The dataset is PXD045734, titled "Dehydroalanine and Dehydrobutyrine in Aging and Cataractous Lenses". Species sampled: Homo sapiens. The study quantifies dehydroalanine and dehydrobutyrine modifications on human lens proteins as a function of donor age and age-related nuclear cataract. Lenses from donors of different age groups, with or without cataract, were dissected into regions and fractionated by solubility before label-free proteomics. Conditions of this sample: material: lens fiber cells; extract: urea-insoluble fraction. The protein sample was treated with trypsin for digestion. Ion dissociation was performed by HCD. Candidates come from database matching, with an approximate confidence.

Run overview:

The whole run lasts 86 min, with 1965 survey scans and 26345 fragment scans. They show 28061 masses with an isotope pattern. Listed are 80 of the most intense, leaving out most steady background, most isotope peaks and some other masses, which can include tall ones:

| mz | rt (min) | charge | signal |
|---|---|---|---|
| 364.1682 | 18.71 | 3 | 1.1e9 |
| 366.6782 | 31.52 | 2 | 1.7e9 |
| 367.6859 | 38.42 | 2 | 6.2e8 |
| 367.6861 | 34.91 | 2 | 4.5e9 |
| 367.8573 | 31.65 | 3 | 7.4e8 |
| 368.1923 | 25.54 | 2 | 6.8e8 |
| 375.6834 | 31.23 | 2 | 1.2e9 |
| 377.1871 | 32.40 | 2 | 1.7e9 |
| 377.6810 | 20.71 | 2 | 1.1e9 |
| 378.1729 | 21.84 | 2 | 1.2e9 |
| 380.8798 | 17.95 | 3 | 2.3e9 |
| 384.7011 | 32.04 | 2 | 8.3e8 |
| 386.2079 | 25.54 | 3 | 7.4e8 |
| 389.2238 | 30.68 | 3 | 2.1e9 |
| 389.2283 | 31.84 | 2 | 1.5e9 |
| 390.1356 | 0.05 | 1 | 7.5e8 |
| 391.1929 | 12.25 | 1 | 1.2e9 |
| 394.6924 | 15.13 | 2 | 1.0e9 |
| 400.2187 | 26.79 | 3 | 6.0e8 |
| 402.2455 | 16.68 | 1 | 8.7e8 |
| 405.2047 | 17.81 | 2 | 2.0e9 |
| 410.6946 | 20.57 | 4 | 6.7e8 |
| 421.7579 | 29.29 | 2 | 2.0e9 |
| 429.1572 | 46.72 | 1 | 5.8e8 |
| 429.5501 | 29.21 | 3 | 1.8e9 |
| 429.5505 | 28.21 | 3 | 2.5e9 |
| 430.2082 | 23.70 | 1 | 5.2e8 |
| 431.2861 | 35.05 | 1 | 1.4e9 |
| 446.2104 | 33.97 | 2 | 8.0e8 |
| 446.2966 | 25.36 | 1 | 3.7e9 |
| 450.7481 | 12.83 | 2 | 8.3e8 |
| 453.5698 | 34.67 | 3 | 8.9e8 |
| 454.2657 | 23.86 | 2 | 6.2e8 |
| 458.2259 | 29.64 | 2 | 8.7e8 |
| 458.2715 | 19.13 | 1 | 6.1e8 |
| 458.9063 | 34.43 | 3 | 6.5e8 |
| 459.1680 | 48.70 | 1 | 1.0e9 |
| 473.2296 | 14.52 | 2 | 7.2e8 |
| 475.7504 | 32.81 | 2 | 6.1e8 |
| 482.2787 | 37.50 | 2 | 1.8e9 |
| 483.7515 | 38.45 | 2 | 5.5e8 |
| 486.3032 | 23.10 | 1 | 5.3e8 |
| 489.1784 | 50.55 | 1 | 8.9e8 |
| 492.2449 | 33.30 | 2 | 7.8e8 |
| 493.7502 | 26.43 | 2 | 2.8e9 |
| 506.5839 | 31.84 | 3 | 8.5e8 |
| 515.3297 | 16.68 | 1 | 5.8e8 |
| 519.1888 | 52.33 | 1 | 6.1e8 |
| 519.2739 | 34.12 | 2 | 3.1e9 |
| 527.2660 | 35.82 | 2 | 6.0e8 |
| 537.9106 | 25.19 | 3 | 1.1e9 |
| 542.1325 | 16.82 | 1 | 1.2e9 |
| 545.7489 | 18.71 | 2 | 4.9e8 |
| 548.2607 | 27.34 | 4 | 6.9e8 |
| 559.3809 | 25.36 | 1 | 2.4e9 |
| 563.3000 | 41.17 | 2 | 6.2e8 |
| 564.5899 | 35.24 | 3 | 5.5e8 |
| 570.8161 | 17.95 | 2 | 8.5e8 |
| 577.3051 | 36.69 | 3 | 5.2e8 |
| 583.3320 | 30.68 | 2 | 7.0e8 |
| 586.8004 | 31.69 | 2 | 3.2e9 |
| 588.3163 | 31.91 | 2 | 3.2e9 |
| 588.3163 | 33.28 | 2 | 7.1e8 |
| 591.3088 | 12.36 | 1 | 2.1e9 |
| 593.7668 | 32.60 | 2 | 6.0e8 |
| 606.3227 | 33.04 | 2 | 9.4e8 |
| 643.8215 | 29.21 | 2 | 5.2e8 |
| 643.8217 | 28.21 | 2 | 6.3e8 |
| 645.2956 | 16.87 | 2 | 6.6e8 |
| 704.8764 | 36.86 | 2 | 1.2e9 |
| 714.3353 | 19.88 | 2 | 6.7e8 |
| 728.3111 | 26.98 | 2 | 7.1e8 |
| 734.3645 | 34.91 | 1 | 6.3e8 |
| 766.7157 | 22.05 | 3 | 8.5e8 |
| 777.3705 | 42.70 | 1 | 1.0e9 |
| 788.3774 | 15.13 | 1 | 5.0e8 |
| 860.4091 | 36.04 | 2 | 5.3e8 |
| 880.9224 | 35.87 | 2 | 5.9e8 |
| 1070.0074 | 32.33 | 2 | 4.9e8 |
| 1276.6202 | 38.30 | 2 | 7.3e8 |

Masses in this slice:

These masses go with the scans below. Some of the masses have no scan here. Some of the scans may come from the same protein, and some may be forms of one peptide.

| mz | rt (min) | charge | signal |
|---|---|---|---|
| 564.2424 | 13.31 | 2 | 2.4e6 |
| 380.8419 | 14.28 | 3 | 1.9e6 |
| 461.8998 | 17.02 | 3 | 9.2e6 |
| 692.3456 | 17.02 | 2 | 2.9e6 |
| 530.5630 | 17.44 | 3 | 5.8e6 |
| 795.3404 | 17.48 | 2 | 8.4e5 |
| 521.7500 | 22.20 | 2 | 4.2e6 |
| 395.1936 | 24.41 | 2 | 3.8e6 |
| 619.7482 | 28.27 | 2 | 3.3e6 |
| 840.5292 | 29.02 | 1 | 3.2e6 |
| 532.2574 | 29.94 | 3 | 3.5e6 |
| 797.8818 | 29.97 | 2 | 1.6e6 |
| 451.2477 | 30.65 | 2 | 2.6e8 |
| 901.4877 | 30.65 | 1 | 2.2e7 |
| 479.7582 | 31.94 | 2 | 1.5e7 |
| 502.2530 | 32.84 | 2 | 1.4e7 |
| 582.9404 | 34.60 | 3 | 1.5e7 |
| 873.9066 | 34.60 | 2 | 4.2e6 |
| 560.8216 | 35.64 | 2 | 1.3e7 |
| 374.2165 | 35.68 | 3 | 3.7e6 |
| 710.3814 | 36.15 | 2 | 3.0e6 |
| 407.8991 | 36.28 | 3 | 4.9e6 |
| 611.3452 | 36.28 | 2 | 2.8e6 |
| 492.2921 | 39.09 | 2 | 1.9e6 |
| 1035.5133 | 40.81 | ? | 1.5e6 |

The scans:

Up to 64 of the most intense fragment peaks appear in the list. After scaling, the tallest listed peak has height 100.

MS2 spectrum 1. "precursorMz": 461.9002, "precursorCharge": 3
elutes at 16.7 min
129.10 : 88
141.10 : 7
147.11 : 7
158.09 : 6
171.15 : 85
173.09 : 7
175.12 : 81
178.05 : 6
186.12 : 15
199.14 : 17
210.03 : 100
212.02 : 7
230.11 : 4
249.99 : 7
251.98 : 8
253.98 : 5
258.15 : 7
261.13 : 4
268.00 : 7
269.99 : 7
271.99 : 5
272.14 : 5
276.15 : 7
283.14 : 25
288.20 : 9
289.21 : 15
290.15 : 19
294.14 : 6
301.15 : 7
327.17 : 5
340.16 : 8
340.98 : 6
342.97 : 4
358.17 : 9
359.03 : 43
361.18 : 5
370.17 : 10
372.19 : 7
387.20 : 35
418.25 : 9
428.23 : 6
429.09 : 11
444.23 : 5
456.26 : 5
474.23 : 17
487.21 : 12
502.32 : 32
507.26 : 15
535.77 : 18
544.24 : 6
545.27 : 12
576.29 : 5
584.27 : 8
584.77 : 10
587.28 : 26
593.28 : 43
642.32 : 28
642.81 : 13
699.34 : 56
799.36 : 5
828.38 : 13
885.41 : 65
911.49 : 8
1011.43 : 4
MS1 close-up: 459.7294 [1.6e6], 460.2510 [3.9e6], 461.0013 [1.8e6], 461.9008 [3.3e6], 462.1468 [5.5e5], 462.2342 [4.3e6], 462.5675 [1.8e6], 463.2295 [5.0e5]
Plausible peptides:
- VVN(+0.98)GKGEGPASPDR 0.99
From: Neuronal cell adhesion molecule (NRCAM, Q92823)
Fragment ions:
mz,ion
158.09,y1-NH3+
171.15,a2+
175.12,y1+
186.12,int. GK
199.14,b2+
272.14,y2-H2O+
290.15,y2+
301.15,int. N(+0.98)GK
358.17,int. N(+0.98)GKG
370.17,y3-NH3+
372.19,int. GKGE
387.20,y3+
474.23,y4+
507.26,y10++
535.77,y11++
545.27,y5+
584.27,y12-H2O++
584.77,y12-NH3++
593.28,y12++
642.32,y6+
642.81,y13++
699.34,y7+
828.38,y8+
885.41,y9+

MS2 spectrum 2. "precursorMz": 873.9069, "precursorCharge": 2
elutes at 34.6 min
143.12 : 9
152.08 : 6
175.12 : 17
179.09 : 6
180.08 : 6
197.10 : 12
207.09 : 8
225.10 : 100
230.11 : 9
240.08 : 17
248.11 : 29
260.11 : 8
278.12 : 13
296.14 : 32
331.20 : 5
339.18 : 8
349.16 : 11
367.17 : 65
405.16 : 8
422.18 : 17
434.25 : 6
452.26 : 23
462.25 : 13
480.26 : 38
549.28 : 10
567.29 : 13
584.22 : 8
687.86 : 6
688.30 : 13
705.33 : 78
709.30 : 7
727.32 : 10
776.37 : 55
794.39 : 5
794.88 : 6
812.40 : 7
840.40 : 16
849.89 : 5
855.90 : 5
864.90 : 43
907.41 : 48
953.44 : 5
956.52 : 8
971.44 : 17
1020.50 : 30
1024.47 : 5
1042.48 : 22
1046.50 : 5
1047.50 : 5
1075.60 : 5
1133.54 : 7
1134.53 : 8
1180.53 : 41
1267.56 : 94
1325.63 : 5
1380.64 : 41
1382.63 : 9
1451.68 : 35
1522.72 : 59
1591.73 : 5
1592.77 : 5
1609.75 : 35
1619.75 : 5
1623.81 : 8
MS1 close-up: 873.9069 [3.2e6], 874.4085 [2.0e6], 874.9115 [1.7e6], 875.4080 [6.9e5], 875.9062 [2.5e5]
Plausible peptides:
- HSAALSC(+57.02)LMAPSVSC(+57.02)R 0.99
From: Lengsin (LGSN, Q5TDP6)
Fragment ions:
mz,ion
175.12,y1+
197.10,a2+
207.09,b2-H2O+
225.10,b2+
230.11,int. SAA
278.12,b3-H2O+
296.14,b3+
339.18,a4+
349.16,b4-H2O+
367.17,b4+
405.16,y3-NH3+
422.18,y3+
452.26,a5+
462.25,b5-H2O+
480.26,b5+
549.28,b6-H2O+
567.29,b6+
688.30,y6-NH3+
705.33,y6+
709.30,b7-H2O+
727.32,b7+
776.37,y7+
812.40,a8+
840.40,b8+
864.90,precursor-H2O++
907.41,y8+
953.44,b9-H2O+
971.44,b9+
1020.50,y9+
1024.47,b10-H2O+
1042.48,b10+
1180.53,y10+
1267.56,y11+
1325.63,b13+
1380.64,y12+
1451.68,y13+
1522.72,y14+
1591.73,y15-H2O+
1609.75,y15+

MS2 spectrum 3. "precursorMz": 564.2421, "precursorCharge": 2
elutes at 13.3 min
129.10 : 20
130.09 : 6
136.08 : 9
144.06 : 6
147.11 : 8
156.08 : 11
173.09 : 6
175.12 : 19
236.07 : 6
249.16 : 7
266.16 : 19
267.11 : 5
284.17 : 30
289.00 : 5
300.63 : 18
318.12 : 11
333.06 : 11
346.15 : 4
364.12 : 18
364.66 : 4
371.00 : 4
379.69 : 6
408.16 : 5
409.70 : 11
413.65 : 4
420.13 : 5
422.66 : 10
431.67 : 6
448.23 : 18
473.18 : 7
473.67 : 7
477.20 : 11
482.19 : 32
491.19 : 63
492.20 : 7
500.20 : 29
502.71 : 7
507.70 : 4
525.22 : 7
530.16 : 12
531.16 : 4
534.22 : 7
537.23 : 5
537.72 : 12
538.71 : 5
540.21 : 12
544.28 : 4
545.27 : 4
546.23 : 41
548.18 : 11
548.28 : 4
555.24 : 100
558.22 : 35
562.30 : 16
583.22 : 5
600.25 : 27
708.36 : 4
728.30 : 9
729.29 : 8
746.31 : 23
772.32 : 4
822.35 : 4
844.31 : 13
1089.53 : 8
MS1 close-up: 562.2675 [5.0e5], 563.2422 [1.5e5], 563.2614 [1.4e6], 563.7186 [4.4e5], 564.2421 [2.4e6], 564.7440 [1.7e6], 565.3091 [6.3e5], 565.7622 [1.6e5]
Plausible peptides:
- LYEREDHK and a calcium ion in place of two protons (+37.947 Da), position not fixed by the fragments 0.90
From: Gamma-crystallin C (CRYGC, P07315)
Fragment ions:
mz,ion
129.10,y1-H2O+
130.09,y1-NH3+
136.08,imm Y
147.11,y1+
249.16,a2+
266.16,y2-H2O+
284.17,y2+
300.63,b4++
413.65,b6-H2O++
422.66,b6++
482.19,b7-H2O++
491.19,b7++
507.70,y7++
555.24,precursor-H2O++
583.22,b4-NH3+
600.25,b4+
729.29,b5+
844.31,b6+

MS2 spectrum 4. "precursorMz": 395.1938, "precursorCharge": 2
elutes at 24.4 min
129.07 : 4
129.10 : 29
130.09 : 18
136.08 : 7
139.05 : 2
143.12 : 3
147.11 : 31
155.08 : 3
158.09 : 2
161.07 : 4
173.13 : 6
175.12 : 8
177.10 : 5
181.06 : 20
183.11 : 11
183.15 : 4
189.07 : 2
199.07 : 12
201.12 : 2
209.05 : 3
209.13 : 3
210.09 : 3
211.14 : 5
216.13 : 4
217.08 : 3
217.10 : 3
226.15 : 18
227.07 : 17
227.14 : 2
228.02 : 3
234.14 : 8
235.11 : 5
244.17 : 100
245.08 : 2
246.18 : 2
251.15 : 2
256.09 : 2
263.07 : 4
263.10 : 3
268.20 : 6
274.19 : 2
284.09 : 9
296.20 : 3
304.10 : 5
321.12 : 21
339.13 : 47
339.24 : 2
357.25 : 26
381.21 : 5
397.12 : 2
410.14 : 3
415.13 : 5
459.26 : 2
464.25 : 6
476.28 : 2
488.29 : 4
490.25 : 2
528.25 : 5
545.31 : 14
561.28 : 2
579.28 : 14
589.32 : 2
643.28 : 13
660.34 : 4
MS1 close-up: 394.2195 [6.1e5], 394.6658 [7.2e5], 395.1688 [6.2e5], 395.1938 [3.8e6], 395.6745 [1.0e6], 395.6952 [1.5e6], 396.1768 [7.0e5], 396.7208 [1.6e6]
Plausible peptides:
- EDGMLPK 0.99
From: Neuronal cell adhesion molecule (NRCAM, Q92823)
Fragment ions:
mz,ion
129.10,y1-H2O+
130.09,y1-NH3+
147.11,y1+
161.07,int. GM-CO
183.15,int. LP-CO
189.07,int. GM
211.14,int. LP
217.08,a2+
226.15,y2-H2O+
227.07,b2-H2O+
227.14,y2-NH3+
244.17,y2+
245.08,b2+
284.09,b3-H2O+
304.10,int. DGM
339.24,y3-H2O+
357.25,y3+
415.13,b4-H2O+
488.29,y4+
545.31,y5+
643.28,b6+
660.34,y6+

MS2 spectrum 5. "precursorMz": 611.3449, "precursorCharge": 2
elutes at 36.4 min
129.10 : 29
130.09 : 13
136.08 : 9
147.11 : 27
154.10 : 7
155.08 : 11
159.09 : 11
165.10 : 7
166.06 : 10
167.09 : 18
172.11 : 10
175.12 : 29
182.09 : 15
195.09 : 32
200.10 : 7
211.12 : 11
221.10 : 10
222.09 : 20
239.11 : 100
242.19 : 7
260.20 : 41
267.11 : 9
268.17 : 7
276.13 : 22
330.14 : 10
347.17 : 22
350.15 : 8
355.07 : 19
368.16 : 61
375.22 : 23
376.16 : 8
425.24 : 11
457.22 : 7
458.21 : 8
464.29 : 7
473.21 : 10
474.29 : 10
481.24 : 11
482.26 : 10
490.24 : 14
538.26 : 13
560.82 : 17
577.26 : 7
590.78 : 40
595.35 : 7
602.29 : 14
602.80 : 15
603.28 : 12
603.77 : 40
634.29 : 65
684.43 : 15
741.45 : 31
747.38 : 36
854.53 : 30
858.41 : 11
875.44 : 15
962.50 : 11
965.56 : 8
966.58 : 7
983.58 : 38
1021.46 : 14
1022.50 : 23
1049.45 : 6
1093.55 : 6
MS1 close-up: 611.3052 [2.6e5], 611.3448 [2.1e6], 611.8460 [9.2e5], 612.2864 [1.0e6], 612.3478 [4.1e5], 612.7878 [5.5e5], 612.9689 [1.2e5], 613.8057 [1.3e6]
Plausible peptides:
- THELGPLVDLK 0.99
From: Neuronal cell adhesion molecule (NRCAM, Q92823)
Fragment ions:
mz,ion
129.10,y1-H2O+
130.09,y1-NH3+
147.11,y1+
155.08,int. GP
211.12,a2+
221.10,b2-H2O+
239.11,b2+
242.19,y2-H2O+
260.20,y2+
267.11,int. HE
268.17,int. LGP
350.15,b3-H2O+
368.16,b3+
375.22,y3+
425.24,int. PLVD
474.29,y4+
481.24,b4+
538.26,b5+
560.82,y10++
684.43,y6+
741.45,y7+
854.53,y8+
962.50,b9+
965.56,y9-H2O+
983.58,y9+

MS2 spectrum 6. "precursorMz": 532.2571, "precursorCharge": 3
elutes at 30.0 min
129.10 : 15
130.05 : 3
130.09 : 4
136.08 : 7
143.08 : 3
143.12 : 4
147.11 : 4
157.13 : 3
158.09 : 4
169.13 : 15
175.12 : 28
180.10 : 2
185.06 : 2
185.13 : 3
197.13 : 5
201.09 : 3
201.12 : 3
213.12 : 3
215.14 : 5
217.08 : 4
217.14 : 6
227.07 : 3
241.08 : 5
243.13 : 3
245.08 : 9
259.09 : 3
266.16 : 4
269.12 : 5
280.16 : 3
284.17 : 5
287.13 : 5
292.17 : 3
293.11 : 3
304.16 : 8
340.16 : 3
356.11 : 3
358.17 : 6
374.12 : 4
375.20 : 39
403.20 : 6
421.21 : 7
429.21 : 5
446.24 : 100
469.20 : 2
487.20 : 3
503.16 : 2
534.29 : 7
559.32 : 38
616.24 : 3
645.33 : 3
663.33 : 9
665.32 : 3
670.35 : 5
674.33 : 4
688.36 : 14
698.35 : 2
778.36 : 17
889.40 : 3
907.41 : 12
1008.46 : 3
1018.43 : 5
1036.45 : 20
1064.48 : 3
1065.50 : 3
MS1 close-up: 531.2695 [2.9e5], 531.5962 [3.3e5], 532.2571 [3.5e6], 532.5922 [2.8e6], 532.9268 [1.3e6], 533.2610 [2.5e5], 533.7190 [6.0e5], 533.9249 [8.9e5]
Plausible peptides:
- KYELEN(+0.98)EEIAAER 0.99
From: Lengsin (LGSN, Q5TDP6)
Fragment ions:
mz,ion
136.08,imm Y
143.08,int. AA
157.13,int. IA-CO
158.09,y1-NH3+
175.12,y1+
185.13,int. IA
201.09,int. AE
215.14,int. EL-CO
217.08,int. EN(+0.98)-CO
227.07,int. EN(+0.98)-H2O
241.08,int. EE-H2O
243.13,int. EL
245.08,int. EN(+0.98)
259.09,int. EE
280.16,y5++
287.13,y2-NH3+
292.17,b2+
293.11,int. YE
304.16,y2+
356.11,int. EN(+0.98)E-H2O
358.17,y3-NH3+
374.12,int. EN(+0.98)E
375.20,y3+
403.20,b3-H2O+
421.21,b3+
429.21,y4-NH3+
446.24,y4+
487.20,int. ELEN(+0.98)
503.16,int. EN(+0.98)EE
534.29,b4+
559.32,y5+
645.33,b5-H2O+
663.33,b5+
670.35,y6-H2O+
688.36,y6+
778.36,b6+
889.40,b7-H2O+
907.41,b7+
1018.43,b8-H2O+
1036.45,b8+

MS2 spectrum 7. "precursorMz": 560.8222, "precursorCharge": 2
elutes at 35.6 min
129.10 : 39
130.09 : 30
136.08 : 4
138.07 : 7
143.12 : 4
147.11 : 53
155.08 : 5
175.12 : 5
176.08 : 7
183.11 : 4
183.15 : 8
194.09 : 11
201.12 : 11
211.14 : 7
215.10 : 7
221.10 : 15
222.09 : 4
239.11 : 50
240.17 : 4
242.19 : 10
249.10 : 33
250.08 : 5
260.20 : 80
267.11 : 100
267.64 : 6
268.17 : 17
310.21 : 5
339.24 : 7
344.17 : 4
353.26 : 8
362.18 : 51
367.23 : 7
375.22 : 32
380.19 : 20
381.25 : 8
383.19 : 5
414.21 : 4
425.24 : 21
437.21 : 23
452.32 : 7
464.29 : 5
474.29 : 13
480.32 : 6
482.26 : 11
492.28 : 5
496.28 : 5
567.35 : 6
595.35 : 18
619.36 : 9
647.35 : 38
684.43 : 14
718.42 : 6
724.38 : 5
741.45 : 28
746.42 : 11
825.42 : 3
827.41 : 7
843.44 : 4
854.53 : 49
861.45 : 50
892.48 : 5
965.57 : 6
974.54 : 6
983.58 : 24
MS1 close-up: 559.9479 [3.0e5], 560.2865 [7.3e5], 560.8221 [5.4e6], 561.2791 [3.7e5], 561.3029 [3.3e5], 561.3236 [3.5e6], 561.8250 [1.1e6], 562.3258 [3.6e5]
Compared with scan 5, the neutral mass is about 101.05 Da lighter. Shared peaks include scan 5's y1+, y2+, y3+, y4+, y6+, y7+, y8+ and y9+. Shifted by that mass: scan 5's b3+ to 267.11 (b2+ here), b4+ to 380.19 (b3+ here), b5+ to 437.21 (b4+ here), b9+ to 861.45 (b8+ here).
Plausible peptides:
- HELGPLVDLK 0.99
From: Neuronal cell adhesion molecule (NRCAM, Q92823)
Fragment ions:
mz,ion
129.10,y1-H2O+
130.09,y1-NH3+
147.11,y1+
155.08,int. GP
183.15,int. PL-CO
211.14,int. PL
215.10,int. VD
239.11,a2+
242.19,y2-H2O+
249.10,b2-H2O+
260.20,y2+
267.11,b2+
267.64,b5++
268.17,int. LGP
310.21,int. PLV
362.18,b3-H2O+
367.23,int. GPLV
375.22,y3+
380.19,b3+
381.25,int. LGPL
425.24,int. PLVD
437.21,b4+
474.29,y4+
619.36,a6+
647.35,b6+
684.43,y6+
718.42,a7+
741.45,y7+
746.42,b7+
843.44,b8-H2O+
854.53,y8+
861.45,b8+
965.57,y9-H2O+
974.54,b9+
983.58,y9+

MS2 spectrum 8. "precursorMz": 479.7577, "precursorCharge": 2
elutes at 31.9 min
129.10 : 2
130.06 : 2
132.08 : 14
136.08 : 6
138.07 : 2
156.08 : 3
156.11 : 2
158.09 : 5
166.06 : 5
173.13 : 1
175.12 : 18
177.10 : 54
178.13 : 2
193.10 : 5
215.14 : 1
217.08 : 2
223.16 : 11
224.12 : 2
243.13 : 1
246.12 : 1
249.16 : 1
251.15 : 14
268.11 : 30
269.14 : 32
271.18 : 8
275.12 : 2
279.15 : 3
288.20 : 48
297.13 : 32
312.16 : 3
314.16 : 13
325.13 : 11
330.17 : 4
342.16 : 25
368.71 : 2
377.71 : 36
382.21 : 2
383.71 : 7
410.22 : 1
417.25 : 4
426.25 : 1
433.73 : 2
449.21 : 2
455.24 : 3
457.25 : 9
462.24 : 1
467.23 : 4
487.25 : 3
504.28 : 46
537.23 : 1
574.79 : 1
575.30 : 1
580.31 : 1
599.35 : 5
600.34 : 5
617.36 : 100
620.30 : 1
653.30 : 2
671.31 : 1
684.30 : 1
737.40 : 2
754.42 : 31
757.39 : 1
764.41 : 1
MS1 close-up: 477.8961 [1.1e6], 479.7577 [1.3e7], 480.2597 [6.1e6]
Plausible peptides:
- (+57.02)-FHLSEIR 0.90
From: Gamma-crystallin C (CRYGC, P07315)
Fragment ions:
mz,ion
158.09,y1-NH3+
175.12,y1+
177.10,a1+
215.14,int. EI-CO
217.08,int. SE
223.16,int. HL-CO
243.13,int. EI
251.15,int. HL
271.18,y2-NH3+
288.20,y2+
312.16,int. LSE-H2O
314.16,a2+
330.17,int. LSE
342.16,b2+
368.71,y6-H2O++
377.71,y6++
417.25,y3+
455.24,b3+
467.23,int. HLSE
487.25,y4-NH3+
504.28,y4+
599.35,y5-H2O+
600.34,y5-NH3+
617.36,y5+
653.30,b5-H2O+
671.31,b5+
737.40,y6-NH3+
754.42,y6+

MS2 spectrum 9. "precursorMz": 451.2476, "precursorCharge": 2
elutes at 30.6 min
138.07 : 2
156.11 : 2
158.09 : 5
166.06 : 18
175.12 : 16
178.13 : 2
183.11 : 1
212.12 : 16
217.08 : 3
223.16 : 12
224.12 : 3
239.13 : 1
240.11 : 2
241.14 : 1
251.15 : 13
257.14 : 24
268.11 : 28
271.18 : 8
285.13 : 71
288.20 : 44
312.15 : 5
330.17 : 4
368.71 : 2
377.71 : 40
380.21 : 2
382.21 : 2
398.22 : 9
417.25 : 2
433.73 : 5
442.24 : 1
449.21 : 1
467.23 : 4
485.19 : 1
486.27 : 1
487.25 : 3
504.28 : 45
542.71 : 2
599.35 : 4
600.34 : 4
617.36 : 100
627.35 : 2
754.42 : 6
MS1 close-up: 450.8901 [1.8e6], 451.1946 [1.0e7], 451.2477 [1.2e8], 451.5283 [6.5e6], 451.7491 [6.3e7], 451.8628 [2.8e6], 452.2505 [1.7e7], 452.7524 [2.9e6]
Compared with scan 8, this peptide measures about 57.02 Da lighter. The peaks in common include that scan's y1+, y2+, y3+, y4+, y5+, y6+ and y6++. Moved by the same mass: that scan's b2+ to 285.13, b3+ to 398.22.
Plausible peptides:
- FHLSEIR 0.99
From: Gamma-crystallin C (CRYGC, P07315)
Fragment ions:
mz,ion
158.09,y1-NH3+
175.12,y1+
217.08,int. SE
223.16,int. HL-CO
251.15,int. HL
257.14,a2+
271.18,y2-NH3+
285.13,b2+
288.20,y2+
312.15,int. LSE-H2O
330.17,int. LSE
368.71,y6-H2O++
377.71,y6++
380.21,b3-H2O+
398.22,b3+
417.25,y3+
442.24,precursor-H2O++
467.23,int. HLSE
486.27,y4-H2O+
487.25,y4-NH3+
504.28,y4+
599.35,y5-H2O+
600.34,y5-NH3+
617.36,y5+
754.42,y6+

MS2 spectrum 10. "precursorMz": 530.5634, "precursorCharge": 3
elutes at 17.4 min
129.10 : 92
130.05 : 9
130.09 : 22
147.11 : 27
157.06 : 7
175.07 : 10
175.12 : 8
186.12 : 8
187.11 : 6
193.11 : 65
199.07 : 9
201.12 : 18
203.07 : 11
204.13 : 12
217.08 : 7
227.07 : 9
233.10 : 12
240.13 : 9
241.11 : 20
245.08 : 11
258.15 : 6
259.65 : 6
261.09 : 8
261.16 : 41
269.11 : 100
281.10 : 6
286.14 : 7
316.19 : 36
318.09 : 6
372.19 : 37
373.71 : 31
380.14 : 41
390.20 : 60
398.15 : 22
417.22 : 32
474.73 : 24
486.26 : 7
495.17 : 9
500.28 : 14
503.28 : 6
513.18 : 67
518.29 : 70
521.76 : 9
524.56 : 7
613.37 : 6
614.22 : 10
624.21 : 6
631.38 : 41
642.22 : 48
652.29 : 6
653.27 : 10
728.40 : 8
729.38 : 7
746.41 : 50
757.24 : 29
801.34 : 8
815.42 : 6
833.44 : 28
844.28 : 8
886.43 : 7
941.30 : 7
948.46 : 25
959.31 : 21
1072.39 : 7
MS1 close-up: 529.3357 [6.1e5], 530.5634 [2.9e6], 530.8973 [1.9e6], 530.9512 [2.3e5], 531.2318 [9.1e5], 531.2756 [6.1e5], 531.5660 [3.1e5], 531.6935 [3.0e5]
Plausible peptides:
- HMEDEDSDLKEGGK 0.99
From: Ceramide kinase (CERK, Q8TCT0)
Fragment ions:
mz,ion
129.10,y1-H2O+
130.09,y1-NH3+
147.11,y1+
175.07,int. DS-CO
186.12,y2-H2O+
187.11,y2-NH3+
203.07,int. DS
204.13,y2+
217.08,int. ED-CO
227.07,int. ED-H2O
233.10,int. ME-CO
240.13,int. KE-H2O
241.11,a2+
245.08,int. ED
258.15,int. KE
259.65,y5++
261.09,int. ME
261.16,y3+
269.11,b2+
316.19,y6++
318.09,int. DSD
372.19,y4-H2O+
373.71,y7++
380.14,b3-H2O+
390.20,y4+
398.15,b3+
417.22,y8++
474.73,y9++
486.26,int. DLKE
495.17,b4-H2O+
500.28,y5-H2O+
513.18,b4+
518.29,y5+
524.56,precursor-H2O+++
613.37,y6-H2O+
614.22,a5+
624.21,b5-H2O+
631.38,y6+
642.22,b5+
652.29,y12-H2O++
728.40,y7-H2O+
729.38,y7-NH3+
746.41,y7+
757.24,b6+
815.42,y8-H2O+
833.44,y8+
844.28,b7+
941.30,b8-H2O+
948.46,y9+
959.31,b8+
1072.39,b9+

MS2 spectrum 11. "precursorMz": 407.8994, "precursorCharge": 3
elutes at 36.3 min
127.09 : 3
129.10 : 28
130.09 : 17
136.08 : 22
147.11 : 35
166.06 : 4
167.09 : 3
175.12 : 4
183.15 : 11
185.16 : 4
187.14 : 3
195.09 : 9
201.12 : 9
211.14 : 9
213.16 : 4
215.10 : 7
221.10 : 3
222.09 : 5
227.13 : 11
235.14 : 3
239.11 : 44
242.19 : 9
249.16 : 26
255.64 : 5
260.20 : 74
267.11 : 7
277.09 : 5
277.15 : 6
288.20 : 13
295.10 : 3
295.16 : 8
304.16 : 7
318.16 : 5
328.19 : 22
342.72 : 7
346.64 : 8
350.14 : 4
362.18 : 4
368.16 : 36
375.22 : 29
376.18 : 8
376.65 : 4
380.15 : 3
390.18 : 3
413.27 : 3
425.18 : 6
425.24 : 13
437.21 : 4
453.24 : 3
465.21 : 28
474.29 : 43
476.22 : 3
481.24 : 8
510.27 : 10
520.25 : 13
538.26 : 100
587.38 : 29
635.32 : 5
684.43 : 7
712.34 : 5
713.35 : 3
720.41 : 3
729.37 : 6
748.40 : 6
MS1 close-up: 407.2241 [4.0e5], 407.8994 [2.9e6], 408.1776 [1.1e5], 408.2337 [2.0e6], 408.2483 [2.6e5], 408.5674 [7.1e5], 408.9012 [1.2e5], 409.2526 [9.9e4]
The same neutral mass as scan 5, in a different charge state and at about the same time. Recurring here: scan 5's b3+, b4+, b5+, y1+, y2+, y3+, y4+ and y6+.
Plausible peptides:
- THELGPLVDLK 0.99
From: Neuronal cell adhesion molecule (NRCAM, Q92823)
Fragment ions:
mz,ion
129.10,y1-H2O+
130.09,y1-NH3+
147.11,y1+
183.15,int. PL-CO
185.16,int. LV-CO
211.14,int. PL
213.16,int. LV
215.10,int. VD
221.10,b2-H2O+
239.11,b2+
242.19,y2-H2O+
260.20,y2+
267.11,int. HE
318.16,b6++
328.19,int. LVD
342.72,y6++
350.14,b3-H2O+
368.16,b3+
375.22,y3+
425.24,int. PLVD
437.21,int. HELG
453.24,a4+
474.29,y4+
481.24,b4+
510.27,a5+
520.25,b5-H2O+
538.26,b5+
587.38,y5+
635.32,b6+
684.43,y6+
720.41,a7+
748.40,b7+

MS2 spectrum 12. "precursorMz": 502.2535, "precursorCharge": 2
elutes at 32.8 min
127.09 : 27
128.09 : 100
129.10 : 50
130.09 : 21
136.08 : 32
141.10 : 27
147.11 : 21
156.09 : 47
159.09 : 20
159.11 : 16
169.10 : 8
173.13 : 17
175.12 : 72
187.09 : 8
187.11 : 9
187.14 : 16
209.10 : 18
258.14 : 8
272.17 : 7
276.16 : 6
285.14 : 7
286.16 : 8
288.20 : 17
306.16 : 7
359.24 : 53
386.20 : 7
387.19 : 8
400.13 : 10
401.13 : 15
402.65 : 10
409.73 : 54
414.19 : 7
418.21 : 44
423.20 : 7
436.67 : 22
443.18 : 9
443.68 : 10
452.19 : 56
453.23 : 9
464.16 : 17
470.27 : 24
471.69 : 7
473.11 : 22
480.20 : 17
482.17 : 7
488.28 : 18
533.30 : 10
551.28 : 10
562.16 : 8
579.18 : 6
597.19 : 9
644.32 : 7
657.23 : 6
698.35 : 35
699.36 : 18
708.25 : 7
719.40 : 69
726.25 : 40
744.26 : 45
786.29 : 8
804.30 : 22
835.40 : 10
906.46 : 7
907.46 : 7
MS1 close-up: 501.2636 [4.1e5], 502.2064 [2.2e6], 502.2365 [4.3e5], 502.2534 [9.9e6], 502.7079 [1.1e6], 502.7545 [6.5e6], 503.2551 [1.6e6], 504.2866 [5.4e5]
Plausible peptides:
- PAHFFQEK 0.99
From: Lengsin (LGSN, Q5TDP6)
Fragment ions:
mz,ion
129.10,y1-H2O+
130.09,y1-NH3+
141.10,a2+
147.11,y1+
169.10,b2+
258.14,y2-H2O+
276.16,y2+
306.16,b3+
386.20,y3-H2O+
387.19,y3-NH3+
418.21,y6++
453.23,b4+
551.28,y4+
698.35,y5+
835.40,y6+
906.46,y7+
907.46,y7+ isotope

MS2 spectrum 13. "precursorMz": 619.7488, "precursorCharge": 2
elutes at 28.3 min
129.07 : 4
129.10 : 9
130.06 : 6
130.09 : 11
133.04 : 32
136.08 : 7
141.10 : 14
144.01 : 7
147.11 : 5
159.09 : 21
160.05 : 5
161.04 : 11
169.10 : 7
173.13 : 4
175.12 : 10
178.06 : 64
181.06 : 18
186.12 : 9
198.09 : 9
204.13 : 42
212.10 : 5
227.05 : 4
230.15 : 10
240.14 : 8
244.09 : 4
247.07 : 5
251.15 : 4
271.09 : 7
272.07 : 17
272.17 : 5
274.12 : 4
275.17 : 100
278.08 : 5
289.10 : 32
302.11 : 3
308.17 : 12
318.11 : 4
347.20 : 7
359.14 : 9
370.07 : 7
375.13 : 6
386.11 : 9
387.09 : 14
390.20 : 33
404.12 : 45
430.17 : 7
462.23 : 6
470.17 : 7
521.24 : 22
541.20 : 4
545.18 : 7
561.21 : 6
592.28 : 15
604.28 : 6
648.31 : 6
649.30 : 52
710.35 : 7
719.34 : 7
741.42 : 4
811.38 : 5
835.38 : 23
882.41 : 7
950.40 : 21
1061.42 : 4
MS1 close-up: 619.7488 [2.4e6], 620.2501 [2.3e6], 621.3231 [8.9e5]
Plausible peptides:
- C(+57.02)QDWGAMDAK(+57.02) 0.35
- C(+57.02)QDWGAMD(+57.02)AK 0.10
- something unlisted 0.55
From: Gamma-crystallin C (CRYGC, P07315), if the peptide is right
Fragment ions, taking the likeliest candidate:
mz,ion
129.07,int. GA
133.04,a1+
159.09,imm W
186.12,y1-H2O+
204.13,y1+
244.09,int. QD
247.07,int. MD
271.09,b2-H2O+
272.07,b2-NH3+
274.12,int. DW-CO
275.17,y2+
289.10,b2+
302.11,int. DW
318.11,int. AMD
359.14,int. DWG
375.13,int. GAMD
386.11,b3-H2O+
387.09,b3-NH3+
390.20,y3+
404.12,b3+
430.17,int. QDW
521.24,y4+
592.28,y5+
649.30,y6+
835.38,y7+
950.40,y8+

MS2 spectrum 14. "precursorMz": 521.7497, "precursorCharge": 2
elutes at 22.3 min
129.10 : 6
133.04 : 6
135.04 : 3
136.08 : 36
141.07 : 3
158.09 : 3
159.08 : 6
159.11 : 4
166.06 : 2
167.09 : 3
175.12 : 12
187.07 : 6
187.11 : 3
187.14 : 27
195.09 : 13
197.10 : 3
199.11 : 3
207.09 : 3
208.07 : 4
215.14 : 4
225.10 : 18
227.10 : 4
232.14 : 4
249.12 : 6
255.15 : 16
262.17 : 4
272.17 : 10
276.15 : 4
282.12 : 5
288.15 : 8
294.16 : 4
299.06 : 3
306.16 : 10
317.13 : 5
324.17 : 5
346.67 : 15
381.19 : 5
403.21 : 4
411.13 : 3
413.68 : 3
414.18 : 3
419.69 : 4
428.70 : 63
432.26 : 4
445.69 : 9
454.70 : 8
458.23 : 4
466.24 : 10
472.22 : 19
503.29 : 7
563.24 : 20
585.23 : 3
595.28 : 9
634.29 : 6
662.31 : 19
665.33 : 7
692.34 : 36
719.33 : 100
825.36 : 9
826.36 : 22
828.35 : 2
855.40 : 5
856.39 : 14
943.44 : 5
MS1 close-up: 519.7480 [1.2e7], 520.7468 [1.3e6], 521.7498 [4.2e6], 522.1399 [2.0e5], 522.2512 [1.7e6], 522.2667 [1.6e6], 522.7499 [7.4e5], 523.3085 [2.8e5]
Plausible peptides:
- VSHGVC(+57.02)MPR 0.99
From: Lengsin (LGSN, Q5TDP6)
Fragment ions:
mz,ion
133.04,imm C(cam)
158.09,y1-NH3+
159.11,a2+
167.09,int. HG-CO
175.12,y1+
187.11,b2+
195.09,int. HG
197.10,int. SH-CO
207.09,int. SH-H2O
225.10,int. SH
255.15,y2-NH3+
272.17,y2+
282.12,int. SHG
294.16,int. HGV
306.16,b3-H2O+
317.13,int. GVC(+57.02)
324.17,b3+
381.19,b4+
403.21,y3+
428.70,y7++
472.22,y8++
563.24,y4+
662.31,y5+
719.33,y6+
856.39,y7+

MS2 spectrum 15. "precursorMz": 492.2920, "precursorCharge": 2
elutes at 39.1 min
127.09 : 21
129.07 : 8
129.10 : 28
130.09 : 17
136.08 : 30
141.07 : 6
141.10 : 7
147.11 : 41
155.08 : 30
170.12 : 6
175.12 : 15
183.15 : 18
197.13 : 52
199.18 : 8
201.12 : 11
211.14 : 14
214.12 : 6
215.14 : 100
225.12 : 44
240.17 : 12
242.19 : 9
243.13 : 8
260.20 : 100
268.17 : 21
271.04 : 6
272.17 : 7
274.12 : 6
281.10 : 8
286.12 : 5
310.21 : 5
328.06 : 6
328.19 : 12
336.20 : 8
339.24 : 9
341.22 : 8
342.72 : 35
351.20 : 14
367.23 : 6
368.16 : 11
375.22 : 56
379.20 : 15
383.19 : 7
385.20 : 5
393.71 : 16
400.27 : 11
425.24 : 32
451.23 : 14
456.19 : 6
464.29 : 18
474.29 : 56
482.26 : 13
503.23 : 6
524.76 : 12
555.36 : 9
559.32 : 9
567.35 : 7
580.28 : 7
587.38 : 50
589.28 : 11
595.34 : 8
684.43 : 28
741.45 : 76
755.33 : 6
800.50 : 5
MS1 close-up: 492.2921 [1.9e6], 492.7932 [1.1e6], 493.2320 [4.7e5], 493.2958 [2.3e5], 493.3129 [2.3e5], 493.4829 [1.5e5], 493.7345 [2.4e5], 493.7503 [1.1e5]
Compared with scan 7, this peptide measures about 137.06 Da lighter. The peaks in common include that scan's y1+, y2+, y3+, y4+, y6+ and y7+. Moved by the same mass: scan 7's b3+ to 243.13 (b2+ here).
Plausible peptides:
- ELGPLVDLK 0.99
From: Neuronal cell adhesion molecule (NRCAM, Q92823)
Fragment ions:
mz,ion
127.09,int. GP-CO
129.10,y1-H2O+
130.09,y1-NH3+
147.11,y1+
155.08,int. GP
183.15,int. PL-CO
211.14,int. PL
215.14,a2+
225.12,b2-H2O+
242.19,y2-H2O+
243.13,b2+
260.20,y2+
268.17,int. LGP
310.21,int. PLV
328.19,int. LVD
342.72,y6++
367.23,int. GPLV
375.22,y3+
379.20,b4-H2O+
425.24,int. PLVD
474.29,y4+
587.38,y5+
684.43,y6+
741.45,y7+

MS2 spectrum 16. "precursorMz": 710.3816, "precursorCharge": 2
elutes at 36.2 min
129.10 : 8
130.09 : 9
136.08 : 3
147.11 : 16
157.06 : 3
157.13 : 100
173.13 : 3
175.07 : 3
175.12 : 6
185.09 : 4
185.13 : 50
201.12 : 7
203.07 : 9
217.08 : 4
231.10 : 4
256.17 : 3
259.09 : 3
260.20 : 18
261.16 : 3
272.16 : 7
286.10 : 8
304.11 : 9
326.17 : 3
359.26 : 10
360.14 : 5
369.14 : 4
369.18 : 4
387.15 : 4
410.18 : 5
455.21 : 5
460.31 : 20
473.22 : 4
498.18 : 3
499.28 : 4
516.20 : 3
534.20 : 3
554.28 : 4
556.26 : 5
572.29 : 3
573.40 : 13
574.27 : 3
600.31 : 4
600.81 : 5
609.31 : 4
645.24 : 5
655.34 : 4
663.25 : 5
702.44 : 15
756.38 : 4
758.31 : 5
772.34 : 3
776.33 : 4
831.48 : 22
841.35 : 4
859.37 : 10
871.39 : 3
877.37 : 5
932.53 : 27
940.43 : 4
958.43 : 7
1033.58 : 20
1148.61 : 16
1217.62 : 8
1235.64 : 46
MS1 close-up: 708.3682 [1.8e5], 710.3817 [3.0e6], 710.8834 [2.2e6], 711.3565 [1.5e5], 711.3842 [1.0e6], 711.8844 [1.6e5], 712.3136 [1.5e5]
Plausible peptides:
- ALSDTTEELTVIK 0.99
From: Solute carrier family 2, facilitated glucose transporter member 12 (SLC2A12, Q8TD20)
Fragment ions:
mz,ion
129.10,y1-H2O+
130.09,y1-NH3+
147.11,y1+
157.13,a2+
173.13,int. LS-CO
175.07,int. SD-CO
185.13,b2+
201.12,int. LS
203.07,int. SD
217.08,int. DT
231.10,int. TE
259.09,int. EE
260.20,y2+
272.16,b3+
286.10,int. SDT-H2O
304.11,int. SDT
359.26,y3+
360.14,int. TEE
369.18,b4-H2O+
460.31,y4+
473.22,int. TEEL
573.40,y5+
609.31,y11-H2O++
702.44,y6+
831.48,y7+
932.53,y8+
1033.58,y9+
1148.61,y10+
1217.62,y11-H2O+
1235.64,y11+

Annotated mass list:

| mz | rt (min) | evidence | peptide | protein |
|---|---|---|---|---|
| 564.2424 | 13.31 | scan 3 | LYEREDHK plus a calcium ion in place of two protons (+37.947 Da), site not determined | CRYGC |
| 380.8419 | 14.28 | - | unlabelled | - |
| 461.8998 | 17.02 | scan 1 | VVN(+0.98)GKGEGPASPDR | NRCAM |
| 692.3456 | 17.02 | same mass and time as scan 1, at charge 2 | VVN(+0.98)GKGEGPASPDR | NRCAM |
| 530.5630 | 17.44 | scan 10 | HMEDEDSDLKEGGK | CERK |
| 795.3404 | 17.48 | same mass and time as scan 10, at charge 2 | HMEDEDSDLKEGGK | CERK |
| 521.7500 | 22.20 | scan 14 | VSHGVC(+57.02)MPR | LGSN |
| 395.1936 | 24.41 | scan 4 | EDGMLPK | NRCAM |
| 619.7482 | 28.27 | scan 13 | C(+57.02)QDWGAMDAK(+57.02) (only a guess) | CRYGC, if the peptide is right |
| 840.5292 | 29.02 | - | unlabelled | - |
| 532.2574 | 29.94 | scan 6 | KYELEN(+0.98)EEIAAER | LGSN |
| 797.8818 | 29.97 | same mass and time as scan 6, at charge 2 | KYELEN(+0.98)EEIAAER | LGSN |
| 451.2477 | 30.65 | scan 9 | FHLSEIR | CRYGC |
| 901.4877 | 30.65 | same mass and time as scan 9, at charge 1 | FHLSEIR | CRYGC |
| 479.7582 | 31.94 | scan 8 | (+57.02)-FHLSEIR | CRYGC |
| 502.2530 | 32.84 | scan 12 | PAHFFQEK | LGSN |
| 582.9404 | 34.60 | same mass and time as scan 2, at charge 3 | HSAALSC(+57.02)LMAPSVSC(+57.02)R | LGSN |
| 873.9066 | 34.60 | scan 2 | HSAALSC(+57.02)LMAPSVSC(+57.02)R | LGSN |
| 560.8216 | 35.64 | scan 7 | HELGPLVDLK | NRCAM |
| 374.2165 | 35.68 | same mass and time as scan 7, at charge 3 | HELGPLVDLK | NRCAM |
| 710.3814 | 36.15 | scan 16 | ALSDTTEELTVIK | SLC2A12 |
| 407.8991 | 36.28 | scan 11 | THELGPLVDLK | NRCAM |
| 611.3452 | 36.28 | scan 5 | THELGPLVDLK | NRCAM |
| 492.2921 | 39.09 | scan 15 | ELGPLVDLK | NRCAM |
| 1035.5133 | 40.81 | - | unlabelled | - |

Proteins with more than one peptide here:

- Scans 1, 4, 5, 7, 11 and 15: 5 peptides of Neuronal cell adhesion molecule (NRCAM, Q92823). These scans cover residues 307-313, 930-943 and 995-1005 of its 1304 residues.
- Scans 2, 6, 12 and 14: 4 peptides of Lengsin (LGSN, Q5TDP6). These scans cover residues 105-121, 351-366 and 489-501 of its 509 residues.
- Scans 3, 8 and 9: 2 peptides of Gamma-crystallin C (CRYGC, P07315). These scans cover residues 92-99 and 116-122 of its 174 residues. Scan 13 may belong here too.